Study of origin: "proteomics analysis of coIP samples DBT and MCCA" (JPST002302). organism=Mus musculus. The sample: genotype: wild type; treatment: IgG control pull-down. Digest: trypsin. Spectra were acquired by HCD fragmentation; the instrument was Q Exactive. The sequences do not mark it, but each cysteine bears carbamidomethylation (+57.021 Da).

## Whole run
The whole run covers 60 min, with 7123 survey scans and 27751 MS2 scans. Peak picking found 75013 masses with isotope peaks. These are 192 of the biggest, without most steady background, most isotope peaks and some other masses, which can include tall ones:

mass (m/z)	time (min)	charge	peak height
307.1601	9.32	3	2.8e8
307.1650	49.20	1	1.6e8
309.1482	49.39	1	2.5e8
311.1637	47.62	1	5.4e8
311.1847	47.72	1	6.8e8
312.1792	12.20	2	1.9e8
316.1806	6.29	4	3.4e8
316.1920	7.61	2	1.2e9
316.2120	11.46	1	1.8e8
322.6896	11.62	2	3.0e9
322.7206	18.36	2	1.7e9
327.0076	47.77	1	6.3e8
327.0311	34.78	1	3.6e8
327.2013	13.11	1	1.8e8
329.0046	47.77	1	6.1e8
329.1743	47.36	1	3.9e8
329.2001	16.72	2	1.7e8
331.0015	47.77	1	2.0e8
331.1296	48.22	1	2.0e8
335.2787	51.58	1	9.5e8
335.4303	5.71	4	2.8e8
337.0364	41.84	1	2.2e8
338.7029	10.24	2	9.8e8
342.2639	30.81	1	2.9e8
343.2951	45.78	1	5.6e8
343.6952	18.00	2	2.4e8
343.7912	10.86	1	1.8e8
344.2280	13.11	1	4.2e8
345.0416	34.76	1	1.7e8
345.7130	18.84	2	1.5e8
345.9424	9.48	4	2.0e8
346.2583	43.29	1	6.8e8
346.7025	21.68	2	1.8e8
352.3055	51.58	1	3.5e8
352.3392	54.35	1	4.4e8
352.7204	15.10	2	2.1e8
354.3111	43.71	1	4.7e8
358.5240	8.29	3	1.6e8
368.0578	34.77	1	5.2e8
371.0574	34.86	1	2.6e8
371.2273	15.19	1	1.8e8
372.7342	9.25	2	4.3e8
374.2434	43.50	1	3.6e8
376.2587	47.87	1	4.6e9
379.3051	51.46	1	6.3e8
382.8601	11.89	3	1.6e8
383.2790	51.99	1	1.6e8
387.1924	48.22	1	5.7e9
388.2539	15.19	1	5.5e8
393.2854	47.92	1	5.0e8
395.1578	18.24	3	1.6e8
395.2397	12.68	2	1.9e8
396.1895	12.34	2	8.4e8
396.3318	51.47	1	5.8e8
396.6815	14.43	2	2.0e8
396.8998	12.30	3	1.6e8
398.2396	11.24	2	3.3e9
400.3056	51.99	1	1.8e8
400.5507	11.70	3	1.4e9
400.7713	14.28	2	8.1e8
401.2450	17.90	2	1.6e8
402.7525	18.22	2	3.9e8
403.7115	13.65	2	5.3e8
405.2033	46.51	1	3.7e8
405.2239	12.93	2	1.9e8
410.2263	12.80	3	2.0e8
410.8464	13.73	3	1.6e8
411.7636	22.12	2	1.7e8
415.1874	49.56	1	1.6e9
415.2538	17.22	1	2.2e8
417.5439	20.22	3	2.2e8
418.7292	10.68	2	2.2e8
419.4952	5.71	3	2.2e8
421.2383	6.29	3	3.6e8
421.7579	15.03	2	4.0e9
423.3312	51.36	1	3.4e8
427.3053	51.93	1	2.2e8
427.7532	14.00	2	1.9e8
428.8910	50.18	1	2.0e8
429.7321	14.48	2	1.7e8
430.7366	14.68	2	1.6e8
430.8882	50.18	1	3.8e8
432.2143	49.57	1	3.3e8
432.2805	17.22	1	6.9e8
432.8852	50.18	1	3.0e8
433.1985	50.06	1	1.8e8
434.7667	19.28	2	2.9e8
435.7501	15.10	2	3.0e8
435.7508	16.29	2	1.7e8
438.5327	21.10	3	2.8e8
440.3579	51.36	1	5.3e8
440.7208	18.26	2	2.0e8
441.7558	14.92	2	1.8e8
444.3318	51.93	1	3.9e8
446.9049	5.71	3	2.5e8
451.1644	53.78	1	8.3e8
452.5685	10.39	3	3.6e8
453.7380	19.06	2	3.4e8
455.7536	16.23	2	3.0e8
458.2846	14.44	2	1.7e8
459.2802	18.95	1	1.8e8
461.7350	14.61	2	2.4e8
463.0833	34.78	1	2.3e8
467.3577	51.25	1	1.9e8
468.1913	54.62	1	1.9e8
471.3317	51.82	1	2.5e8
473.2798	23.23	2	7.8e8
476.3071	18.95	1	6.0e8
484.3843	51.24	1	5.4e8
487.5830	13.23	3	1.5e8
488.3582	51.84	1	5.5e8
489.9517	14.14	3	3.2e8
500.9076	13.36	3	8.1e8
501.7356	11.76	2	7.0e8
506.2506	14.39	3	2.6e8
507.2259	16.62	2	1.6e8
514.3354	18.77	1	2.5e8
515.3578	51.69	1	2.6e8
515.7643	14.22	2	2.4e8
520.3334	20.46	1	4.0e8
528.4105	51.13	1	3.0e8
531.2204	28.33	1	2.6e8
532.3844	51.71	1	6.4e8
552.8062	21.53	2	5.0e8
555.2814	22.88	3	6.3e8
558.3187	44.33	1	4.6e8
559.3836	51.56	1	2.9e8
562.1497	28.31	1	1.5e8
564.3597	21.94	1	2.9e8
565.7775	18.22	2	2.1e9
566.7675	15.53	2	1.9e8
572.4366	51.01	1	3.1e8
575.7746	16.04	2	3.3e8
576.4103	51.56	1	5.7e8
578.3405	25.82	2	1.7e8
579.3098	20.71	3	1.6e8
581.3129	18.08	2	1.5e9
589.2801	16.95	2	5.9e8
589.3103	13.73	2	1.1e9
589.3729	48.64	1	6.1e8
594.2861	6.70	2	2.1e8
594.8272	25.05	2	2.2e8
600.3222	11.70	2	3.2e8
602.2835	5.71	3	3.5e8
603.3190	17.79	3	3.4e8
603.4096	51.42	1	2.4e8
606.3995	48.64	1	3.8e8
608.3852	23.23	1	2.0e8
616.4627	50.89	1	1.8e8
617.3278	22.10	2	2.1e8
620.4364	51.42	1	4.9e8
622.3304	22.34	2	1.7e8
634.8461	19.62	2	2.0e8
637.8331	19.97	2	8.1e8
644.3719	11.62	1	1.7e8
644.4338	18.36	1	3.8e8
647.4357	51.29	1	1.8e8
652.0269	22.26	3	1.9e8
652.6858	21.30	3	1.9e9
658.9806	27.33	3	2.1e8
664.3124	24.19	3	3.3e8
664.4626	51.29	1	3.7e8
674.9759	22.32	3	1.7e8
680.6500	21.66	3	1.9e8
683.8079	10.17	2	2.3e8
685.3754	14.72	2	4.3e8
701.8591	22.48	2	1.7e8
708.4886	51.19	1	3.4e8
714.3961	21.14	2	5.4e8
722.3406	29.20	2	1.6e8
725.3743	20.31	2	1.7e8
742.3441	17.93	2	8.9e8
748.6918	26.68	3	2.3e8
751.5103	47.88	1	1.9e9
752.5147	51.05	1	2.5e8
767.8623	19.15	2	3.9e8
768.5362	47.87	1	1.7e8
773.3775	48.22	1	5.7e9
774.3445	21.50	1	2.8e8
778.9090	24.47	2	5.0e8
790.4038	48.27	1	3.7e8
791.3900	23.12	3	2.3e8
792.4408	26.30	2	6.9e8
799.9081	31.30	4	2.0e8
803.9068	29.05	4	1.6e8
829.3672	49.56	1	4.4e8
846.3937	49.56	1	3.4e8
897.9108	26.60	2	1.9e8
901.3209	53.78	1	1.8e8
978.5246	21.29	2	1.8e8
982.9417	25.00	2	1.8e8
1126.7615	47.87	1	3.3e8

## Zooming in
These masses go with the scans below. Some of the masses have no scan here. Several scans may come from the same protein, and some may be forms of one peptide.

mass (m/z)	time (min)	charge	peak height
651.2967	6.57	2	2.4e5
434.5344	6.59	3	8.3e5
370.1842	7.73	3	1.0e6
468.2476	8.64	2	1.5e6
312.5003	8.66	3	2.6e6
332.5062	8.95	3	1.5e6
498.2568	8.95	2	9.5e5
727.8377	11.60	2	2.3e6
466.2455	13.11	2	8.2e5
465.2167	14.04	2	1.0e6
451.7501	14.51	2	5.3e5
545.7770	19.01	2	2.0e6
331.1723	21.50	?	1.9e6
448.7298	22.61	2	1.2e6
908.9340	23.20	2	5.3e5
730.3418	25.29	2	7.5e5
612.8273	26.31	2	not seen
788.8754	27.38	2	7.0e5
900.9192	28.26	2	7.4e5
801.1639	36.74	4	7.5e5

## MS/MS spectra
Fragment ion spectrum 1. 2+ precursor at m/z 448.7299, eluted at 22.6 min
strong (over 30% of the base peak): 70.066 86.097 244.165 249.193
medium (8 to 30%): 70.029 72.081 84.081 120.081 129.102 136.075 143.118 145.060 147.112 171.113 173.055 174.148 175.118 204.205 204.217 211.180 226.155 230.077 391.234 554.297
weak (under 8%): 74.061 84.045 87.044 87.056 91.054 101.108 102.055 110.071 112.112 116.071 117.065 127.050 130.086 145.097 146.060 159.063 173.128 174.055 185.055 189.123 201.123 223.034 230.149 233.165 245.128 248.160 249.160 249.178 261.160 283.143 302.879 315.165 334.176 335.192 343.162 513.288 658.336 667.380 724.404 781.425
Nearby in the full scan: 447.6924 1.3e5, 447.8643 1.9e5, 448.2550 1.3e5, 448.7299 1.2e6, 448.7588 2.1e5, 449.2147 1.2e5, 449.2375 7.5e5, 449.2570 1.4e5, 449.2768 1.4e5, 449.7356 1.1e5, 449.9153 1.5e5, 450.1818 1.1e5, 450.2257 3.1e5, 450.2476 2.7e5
Leading candidate: N(deam)GGLYFPK - 99%
Fragment ions: imm. P (70.07), imm. K-17 (84.08), imm. L/I (86.10), imm. K (101.11), imm. F (120.08), y1-18 (129.10), y1-17 (130.09), imm. Y (136.08), GL-28 internal (143.12), a2 (145.06), y1 (147.11), GL internal (171.11), b2 (173.06), y2-18 (226.16), b3 (230.08), y2 (244.17), FP internal (245.13), a4 (315.17), GLY internal (334.18), b4 (343.16), y3 (391.23), y4 (554.30), y5 (667.38), y6 (724.40), y7 (781.43)

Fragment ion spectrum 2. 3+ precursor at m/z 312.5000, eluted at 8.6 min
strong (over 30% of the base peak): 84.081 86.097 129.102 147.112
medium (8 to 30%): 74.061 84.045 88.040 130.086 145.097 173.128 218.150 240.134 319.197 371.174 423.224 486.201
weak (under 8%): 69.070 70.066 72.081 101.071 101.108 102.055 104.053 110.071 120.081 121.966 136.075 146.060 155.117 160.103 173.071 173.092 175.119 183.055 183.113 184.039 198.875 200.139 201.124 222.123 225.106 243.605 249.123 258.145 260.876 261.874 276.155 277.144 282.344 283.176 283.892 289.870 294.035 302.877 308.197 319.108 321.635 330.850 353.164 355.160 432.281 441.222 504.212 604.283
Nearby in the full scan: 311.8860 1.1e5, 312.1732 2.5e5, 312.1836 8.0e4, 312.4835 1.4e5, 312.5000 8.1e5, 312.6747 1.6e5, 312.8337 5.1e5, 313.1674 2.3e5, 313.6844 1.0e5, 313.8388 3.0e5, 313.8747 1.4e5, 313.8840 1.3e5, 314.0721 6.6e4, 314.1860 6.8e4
Leading candidate: EKMDLTAK - 99%
Fragment ions: y1(2+) (74.06), imm. E-18 (84.05), imm. K-17 (84.08), imm. L/I (86.10), imm. D (88.04), imm. K (101.11), a1 (102.06), imm. M (104.05), y1-18 (129.10), y1-17 (130.09), TA-28 internal (145.10), y1 (147.11), y3(2+) (160.10), TA internal (173.09), y2-18 (200.14), y2-17 (201.12), y2 (218.15), b2-18 (240.13), b4-18(2+) (243.61), b2 (258.15), y3 (319.20), b3-18 (371.17), y4 (432.28), b4-18 (486.20), b4 (504.21)

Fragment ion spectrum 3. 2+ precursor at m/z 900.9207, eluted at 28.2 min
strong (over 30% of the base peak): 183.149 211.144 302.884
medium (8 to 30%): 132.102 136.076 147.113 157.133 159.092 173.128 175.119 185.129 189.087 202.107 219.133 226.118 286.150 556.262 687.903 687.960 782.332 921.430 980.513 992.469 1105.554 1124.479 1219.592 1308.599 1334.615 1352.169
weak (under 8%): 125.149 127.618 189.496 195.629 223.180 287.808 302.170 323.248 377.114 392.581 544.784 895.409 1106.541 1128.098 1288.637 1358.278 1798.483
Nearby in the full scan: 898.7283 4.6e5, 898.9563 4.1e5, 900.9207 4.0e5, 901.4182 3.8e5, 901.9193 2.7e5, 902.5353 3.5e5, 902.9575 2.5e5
Leading candidate: (+26)-AISEELDHALNDM(ox)TSI - 80% / anything else - 20%
Fragment ions: y1 (132.10), a2 (183.15), b2 (211.14), y2 (219.13), y3-18 (302.17), NDM(ox) internal (377.11), b5 (556.26), b8 (921.43), b9 (992.47), b10 (1105.55), b11 (1219.59), b12 (1334.62)

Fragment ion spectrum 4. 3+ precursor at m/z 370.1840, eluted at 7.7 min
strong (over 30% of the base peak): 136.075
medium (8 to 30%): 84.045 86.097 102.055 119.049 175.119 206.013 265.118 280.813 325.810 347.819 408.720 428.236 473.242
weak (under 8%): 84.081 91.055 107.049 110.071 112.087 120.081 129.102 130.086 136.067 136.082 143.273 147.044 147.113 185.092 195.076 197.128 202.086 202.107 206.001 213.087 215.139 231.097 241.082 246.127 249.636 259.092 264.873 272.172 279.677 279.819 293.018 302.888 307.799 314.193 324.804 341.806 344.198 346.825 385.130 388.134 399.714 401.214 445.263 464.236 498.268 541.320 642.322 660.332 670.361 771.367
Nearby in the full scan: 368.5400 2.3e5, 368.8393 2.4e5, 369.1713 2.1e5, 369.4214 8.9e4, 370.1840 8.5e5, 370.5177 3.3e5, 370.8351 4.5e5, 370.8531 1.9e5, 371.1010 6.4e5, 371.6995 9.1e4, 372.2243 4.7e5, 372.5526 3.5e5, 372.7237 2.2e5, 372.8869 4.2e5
Leading candidate: YEEEINRR - 99%
Fragment ions: imm. E-18 (84.05), imm. L/I (86.10), imm. E (102.06), imm. R-17 (112.09), imm. Y (136.08), y1 (175.12), EE-28 internal (231.10), EE-18 internal (241.08), EE internal (259.09), a2 (265.12), y4(2+) (279.68), y2-17 (314.19), y5(2+) (344.20), EEE internal (388.13), y6-18(2+) (399.71), y6(2+) (408.72), y3-17 (428.24), y3 (445.26), y7-18(2+) (464.24), y7(2+) (473.24), y4-17 (541.32), y5-17 (670.36)

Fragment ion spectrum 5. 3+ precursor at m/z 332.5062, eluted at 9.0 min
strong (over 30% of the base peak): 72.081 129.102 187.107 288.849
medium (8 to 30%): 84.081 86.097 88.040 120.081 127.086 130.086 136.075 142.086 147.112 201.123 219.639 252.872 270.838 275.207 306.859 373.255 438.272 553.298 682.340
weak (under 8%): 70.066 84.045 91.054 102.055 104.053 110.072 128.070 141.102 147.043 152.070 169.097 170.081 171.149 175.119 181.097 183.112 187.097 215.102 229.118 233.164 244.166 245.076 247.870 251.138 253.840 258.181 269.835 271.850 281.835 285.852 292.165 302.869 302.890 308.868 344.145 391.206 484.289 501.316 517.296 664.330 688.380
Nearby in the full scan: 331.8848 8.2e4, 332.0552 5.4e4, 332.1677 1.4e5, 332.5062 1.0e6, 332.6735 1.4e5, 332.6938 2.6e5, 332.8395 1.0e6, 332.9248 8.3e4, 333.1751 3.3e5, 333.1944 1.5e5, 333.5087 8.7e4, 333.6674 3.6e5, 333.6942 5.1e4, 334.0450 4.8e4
Leading candidate: DVVEDYKK - 99%
Fragment ions: imm. V (72.08), imm. E-18 (84.05), imm. K-17 (84.08), a1 (88.04), imm. E (102.06), y1-18 (129.10), y1-17 (130.09), imm. Y (136.08), y1 (147.11), a2 (187.11), VE-28 internal (201.12), b2 (215.10), y3(2+) (219.64), VE internal (229.12), ED internal (245.08), y2-17 (258.18), y2 (275.21), YK internal (292.17), VED internal (344.15), y6(2+) (391.21), y3 (438.27), y4 (553.30), y5-18 (664.33), y5 (682.34)

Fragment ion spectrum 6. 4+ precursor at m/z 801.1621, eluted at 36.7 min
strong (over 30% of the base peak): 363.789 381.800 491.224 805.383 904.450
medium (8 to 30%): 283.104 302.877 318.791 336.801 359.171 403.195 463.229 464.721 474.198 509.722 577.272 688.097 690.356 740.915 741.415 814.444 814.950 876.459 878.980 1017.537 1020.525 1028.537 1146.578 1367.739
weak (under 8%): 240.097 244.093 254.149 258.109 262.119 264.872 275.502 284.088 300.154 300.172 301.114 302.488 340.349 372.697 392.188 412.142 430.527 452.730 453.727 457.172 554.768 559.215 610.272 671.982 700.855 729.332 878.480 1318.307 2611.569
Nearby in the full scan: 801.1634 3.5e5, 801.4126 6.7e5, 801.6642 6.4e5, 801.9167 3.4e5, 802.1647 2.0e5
Leading candidate: NVIQRIFVHYPRQQECGVAVLEQMER with an M+2 precursor - 50% / N(deam)VIQRIFVHYPRQQECGVAVLEQMER with an M+1 precursor - 5% / anything else - 45%
Fragment ions (first sequence): y6(2+) (403.20), y7(2+) (452.73), b16(3+) (690.36), y6 (805.38), y7 (904.45), b11 (1367.74)

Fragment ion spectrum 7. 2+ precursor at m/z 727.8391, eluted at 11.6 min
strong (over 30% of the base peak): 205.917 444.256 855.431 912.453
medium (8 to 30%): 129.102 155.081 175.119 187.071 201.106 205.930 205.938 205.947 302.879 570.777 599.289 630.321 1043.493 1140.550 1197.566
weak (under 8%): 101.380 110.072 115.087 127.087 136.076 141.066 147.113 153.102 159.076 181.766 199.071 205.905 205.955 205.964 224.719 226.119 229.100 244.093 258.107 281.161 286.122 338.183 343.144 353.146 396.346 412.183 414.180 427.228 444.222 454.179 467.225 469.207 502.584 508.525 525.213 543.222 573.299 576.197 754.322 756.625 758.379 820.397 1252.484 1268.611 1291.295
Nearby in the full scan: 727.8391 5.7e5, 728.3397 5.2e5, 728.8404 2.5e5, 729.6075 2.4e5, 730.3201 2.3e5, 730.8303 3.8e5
Leading candidate: GEAGPMGPQGEP(ox)GVR - 70% / anything else - 30%
Fragment ions: GP-28 internal (127.09), GP internal (155.08), a2 (159.08), y1 (175.12), b2 (187.07), PM-28 internal (201.11), PQ internal (226.12), PM internal (229.10), b3 (258.11), GPM internal (286.12), GPMG internal (343.14), b5 (412.18), MGPQ internal (414.18), y4-17 (427.23), y4 (444.26), b6-18 (525.21), b6 (543.22), y11(2+) (570.78), y5 (573.30), y12(2+) (599.29), y6 (630.32), y7 (758.38), y8 (855.43), y9 (912.45), y10 (1043.49), y11 (1140.55), y12 (1197.57), y13 (1268.61)

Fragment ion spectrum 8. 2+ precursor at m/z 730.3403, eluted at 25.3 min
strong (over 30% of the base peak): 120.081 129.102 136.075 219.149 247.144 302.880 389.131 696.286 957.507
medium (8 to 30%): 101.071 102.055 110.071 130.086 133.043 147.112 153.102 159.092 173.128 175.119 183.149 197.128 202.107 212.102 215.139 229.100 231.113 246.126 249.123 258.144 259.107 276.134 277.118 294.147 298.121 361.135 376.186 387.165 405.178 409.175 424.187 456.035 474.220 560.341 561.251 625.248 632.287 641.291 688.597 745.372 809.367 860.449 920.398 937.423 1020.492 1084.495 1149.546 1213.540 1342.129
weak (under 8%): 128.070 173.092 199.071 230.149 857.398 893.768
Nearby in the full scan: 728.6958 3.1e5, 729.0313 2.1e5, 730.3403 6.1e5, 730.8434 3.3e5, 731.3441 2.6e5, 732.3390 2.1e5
Leading candidate: VFEFQLASEDM(ox)K - 99%
Fragment ions: imm. Q (101.07), imm. E (102.06), imm. F (120.08), y1-18 (129.10), y1-17 (130.09), y1 (147.11), a2 (219.15), y2-64 (230.15), b2 (247.14), y2-17 (277.12), y2 (294.15), b3 (376.19), EFQ-18 internal (387.17), EFQ internal (405.18), y3 (409.18), FEF internal (424.19), y4-64 (474.22), y5-64 (561.25), y5 (625.25), y6-64 (632.29), y6 (696.29), y7-64 (745.37), y7 (809.37), y8-17 (920.40), y8 (937.42), y9-64 (1020.49), y9 (1084.50), y10-64 (1149.55), y10 (1213.54)

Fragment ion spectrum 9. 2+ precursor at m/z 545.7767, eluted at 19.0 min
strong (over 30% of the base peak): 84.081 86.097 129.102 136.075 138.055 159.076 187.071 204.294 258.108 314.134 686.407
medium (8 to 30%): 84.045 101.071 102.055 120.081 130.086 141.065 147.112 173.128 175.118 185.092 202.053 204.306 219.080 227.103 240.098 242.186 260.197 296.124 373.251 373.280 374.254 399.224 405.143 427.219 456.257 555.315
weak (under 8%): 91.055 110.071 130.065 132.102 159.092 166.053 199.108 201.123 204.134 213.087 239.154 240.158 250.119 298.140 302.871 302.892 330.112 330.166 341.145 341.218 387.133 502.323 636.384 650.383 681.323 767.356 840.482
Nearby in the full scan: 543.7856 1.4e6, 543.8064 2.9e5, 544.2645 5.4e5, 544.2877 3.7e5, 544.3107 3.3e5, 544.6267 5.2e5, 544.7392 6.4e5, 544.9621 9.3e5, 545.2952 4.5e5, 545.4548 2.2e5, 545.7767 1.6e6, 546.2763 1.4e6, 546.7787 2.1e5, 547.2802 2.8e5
Leading candidate: GEAM(ox)PSELKL - 99%
Fragment ions: imm. E-18 (84.05), imm. K-17 (84.08), imm. L/I (86.10), imm. E (102.06), y1 (132.10), a2 (159.08), b2 (187.07), b3-18 (240.10), y2-18 (242.19), b3 (258.11), y2 (260.20), PSE-18 internal (296.12), PSE internal (314.13), SEL internal (330.17), b4-64 (341.15), y3 (373.28), b4-18 (387.13), b4 (405.14), PSEL internal (427.22), y4 (502.32), PSELK internal (555.32), y6 (686.41), b8-64 (767.36), y8-64 (840.48)

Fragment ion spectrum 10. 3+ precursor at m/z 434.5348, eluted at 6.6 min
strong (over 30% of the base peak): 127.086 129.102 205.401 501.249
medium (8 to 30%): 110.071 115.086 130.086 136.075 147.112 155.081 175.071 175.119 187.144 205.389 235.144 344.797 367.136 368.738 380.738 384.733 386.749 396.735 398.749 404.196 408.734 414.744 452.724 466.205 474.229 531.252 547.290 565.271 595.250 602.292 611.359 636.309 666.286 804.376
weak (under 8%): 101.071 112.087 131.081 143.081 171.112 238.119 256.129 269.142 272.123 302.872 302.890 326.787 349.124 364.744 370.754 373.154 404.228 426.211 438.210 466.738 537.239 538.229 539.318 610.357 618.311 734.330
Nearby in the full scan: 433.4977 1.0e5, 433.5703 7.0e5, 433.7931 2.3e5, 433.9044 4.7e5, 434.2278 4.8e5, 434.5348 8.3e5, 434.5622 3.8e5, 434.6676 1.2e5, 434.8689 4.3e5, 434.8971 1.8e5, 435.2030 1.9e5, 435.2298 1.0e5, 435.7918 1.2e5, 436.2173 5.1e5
Leading candidate: DNHVVAAGSM(ox)ER - 99%
Fragment ions: imm. H (110.07), imm. R-17 (112.09), y1 (175.12), b3-18 (349.12), b3 (367.14), a4 (438.21), b4 (466.21), y4-64 (474.23), y5-64 (531.25), y4 (538.23), b5 (565.27), y5 (595.25), y6-64 (602.29), b6 (636.31), y6 (666.29)

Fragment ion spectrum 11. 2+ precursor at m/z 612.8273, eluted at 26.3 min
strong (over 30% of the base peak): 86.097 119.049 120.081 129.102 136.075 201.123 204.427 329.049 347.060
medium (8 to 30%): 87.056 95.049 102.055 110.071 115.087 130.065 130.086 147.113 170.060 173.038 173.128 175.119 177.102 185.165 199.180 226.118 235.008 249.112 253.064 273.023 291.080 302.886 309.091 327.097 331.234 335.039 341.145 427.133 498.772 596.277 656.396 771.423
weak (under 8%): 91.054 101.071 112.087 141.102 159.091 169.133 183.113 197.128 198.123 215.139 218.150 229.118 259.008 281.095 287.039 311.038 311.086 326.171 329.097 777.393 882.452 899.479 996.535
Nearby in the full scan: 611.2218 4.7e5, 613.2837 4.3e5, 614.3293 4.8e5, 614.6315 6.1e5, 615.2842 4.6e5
Leading candidate: DLPQDPLDLAK - 99%
Fragment ions: imm. L/I (86.10), imm. Q (101.07), y1-18 (129.10), y1-17 (130.09), y1 (147.11), a2 (201.12), y2 (218.15), b2 (229.12), b3 (326.17), y3 (331.23), PQD internal (341.15), y9(2+) (498.77), y6 (656.40), y7 (771.42), y8-17 (882.45), y8 (899.48), y9 (996.54)

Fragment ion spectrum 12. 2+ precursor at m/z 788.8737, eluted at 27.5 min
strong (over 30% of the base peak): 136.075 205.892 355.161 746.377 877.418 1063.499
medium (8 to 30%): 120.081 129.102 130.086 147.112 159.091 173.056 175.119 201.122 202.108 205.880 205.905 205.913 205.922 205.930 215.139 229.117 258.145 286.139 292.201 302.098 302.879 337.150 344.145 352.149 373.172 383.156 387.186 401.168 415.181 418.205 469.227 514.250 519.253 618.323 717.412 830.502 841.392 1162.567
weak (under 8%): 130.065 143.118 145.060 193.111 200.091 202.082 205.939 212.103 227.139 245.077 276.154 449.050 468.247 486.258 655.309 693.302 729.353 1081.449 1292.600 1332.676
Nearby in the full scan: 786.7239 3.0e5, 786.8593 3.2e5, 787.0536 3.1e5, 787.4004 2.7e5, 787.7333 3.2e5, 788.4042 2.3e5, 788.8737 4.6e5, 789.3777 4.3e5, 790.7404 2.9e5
Leading candidate: LGDEVWMQVTGGER - 99%
Fragment ions: a2 (143.12), imm. W (159.09), y1 (175.12), a3 (258.15), b3 (286.14), GDE internal (302.10), DEV internal (344.15), a4 (387.19), GDEV internal (401.17), b4 (415.18), y4 (418.21), a5 (486.26), b5 (514.25), y5 (519.25), y6 (618.32), y7-17 (729.35), y7 (746.38), y8 (877.42), y9 (1063.50), y10 (1162.57)

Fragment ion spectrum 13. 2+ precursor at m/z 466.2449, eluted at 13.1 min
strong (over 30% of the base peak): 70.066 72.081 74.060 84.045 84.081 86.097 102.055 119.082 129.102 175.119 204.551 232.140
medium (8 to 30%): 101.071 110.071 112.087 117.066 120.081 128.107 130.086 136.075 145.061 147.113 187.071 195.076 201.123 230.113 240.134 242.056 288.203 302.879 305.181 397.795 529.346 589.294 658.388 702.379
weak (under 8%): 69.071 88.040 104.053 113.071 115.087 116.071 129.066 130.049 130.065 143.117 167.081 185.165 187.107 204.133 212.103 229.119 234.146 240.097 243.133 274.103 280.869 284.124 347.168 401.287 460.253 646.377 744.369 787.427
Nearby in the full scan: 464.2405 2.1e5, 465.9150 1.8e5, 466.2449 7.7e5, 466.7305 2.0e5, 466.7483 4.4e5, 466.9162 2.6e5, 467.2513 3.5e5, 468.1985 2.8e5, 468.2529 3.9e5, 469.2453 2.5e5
Leading candidate: SGEEQLLR - 99%
Fragment ions: imm. E-18 (84.05), imm. L/I (86.10), imm. Q (101.07), imm. E (102.06), imm. R-17 (112.09), a2 (117.07), b2 (145.06), y1 (175.12), b3 (274.10), y2 (288.20), y3 (401.29), y4 (529.35), y5 (658.39), y6 (787.43)

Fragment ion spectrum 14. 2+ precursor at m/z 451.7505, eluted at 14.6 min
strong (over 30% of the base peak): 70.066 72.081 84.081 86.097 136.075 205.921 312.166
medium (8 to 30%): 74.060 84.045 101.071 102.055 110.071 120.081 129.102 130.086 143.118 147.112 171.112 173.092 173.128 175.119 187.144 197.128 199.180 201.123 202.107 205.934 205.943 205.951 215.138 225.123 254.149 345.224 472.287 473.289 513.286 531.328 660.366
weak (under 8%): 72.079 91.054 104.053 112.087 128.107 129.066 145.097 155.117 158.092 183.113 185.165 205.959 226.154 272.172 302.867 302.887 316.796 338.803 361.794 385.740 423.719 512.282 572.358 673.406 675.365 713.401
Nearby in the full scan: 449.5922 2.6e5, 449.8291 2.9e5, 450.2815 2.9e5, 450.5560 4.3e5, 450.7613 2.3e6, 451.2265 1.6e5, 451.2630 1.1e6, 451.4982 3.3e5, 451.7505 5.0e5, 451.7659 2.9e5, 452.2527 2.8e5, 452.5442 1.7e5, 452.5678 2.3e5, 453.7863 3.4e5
Leading candidate: ELESVGIR - 70% / anything else - 30%
Fragment ions: imm. V (72.08), imm. E-18 (84.05), imm. L/I (86.10), a1 (102.06), imm. R-17 (112.09), y1-17 (158.09), y1 (175.12), a2 (215.14), b2-18 (225.12), y3 (345.22), y5 (531.33), y6 (660.37)

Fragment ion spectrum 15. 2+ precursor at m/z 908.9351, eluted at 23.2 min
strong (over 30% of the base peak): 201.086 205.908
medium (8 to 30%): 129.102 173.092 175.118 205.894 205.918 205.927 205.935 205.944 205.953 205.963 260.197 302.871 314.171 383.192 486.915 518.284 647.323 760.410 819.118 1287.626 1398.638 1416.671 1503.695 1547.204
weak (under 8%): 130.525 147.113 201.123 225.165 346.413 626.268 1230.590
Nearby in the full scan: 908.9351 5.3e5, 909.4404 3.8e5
Leading candidate: AELSEGKCAE(-h2o)LEEELK - 80% / anything else - 20%
Fragment ions: y1-18 (129.10), y1 (147.11), a2 (173.09), b2 (201.09), LS internal (201.12), y2 (260.20), b3 (314.17), b4-18 (383.19), y4 (518.28), y5 (647.32), y6 (760.41), y10 (1230.59), y11 (1287.63), y12-18 (1398.64), y12 (1416.67), y13 (1503.70)

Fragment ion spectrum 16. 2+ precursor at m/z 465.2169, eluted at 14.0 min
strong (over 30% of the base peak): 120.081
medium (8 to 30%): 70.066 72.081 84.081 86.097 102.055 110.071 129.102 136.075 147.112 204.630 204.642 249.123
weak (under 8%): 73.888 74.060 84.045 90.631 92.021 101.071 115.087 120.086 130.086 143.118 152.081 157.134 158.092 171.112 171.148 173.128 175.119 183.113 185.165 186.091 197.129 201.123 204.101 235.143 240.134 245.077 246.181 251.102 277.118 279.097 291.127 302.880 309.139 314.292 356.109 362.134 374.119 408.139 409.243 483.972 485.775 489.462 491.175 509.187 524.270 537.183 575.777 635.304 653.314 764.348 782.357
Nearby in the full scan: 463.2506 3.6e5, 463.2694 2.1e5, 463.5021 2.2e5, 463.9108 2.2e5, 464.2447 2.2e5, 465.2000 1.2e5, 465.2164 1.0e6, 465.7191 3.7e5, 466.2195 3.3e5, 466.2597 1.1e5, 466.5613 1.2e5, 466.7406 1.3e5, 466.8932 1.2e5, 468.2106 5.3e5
Leading candidate: FEEDYVK - 99%
Fragment ions: imm. V (72.08), imm. E-18 (84.05), imm. K-17 (84.08), imm. E (102.06), imm. F (120.08), y1-18 (129.10), y1-17 (130.09), imm. Y (136.08), y1 (147.11), ED internal (245.08), y2 (246.18), a2 (249.12), DY-28 internal (251.10), b2 (277.12), DY internal (279.10), EED-18 internal (356.11), EED internal (374.12), EDY internal (408.14), y3 (409.24), y4 (524.27), EEDY internal (537.18), y5-18 (635.30), y5 (653.31), y6-18 (764.35), y6 (782.36)

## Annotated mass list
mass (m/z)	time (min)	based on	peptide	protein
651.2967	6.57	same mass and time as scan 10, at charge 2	DNHVVAAGSM(ox)ER	Qprt
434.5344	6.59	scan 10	DNHVVAAGSM(ox)ER	Qprt
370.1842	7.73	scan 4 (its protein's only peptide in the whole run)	YEEEINRR	Krt7 (or a close relative) (rests on one peptide)
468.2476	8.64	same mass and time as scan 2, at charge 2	EKMDLTAK	Mdh1
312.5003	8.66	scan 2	EKMDLTAK	Mdh1
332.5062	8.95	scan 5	DVVEDYKK	Krt71 (or a close relative), a contaminant
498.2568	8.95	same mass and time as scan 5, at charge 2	DVVEDYKK	Krt71 (or a close relative), a contaminant
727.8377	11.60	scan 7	GEAGPMGPQGEP(ox)GVR (uncertain)	C1qtnf9, if the peptide is right
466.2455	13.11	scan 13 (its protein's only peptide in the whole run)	SGEEQLLR	Hycc1 (rests on one peptide)
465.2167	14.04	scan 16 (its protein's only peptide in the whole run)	FEEDYVK	Sult1d1 (rests on one peptide)
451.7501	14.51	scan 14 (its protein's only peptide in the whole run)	ELESVGIR (uncertain)	Drg2, if the peptide is right (rests on one peptide)
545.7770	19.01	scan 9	GEAM(ox)PSELKL	Grhpr
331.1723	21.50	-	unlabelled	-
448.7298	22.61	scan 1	N(deam)GGLYFPK	Gatm
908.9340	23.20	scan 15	AELSEGKCAE(-h2o)LEEELK (uncertain)	Tpm1, if the peptide is right
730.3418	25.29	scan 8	VFEFQLASEDM(ox)K	Akr1c14
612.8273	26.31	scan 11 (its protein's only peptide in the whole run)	DLPQDPLDLAK	Ecsit (rests on one peptide)
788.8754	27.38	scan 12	LGDEVWMQVTGGER	C1qtnf9
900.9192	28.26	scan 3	(+26)-AISEELDHALNDM(ox)TSI (uncertain)	Tpm1, if the peptide is right
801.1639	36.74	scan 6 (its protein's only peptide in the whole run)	NVIQRIFVHYPRQQECGVAVLEQMER with an M+2 precursor (uncertain)	Ecsit, if the peptide is right (rests on one peptide)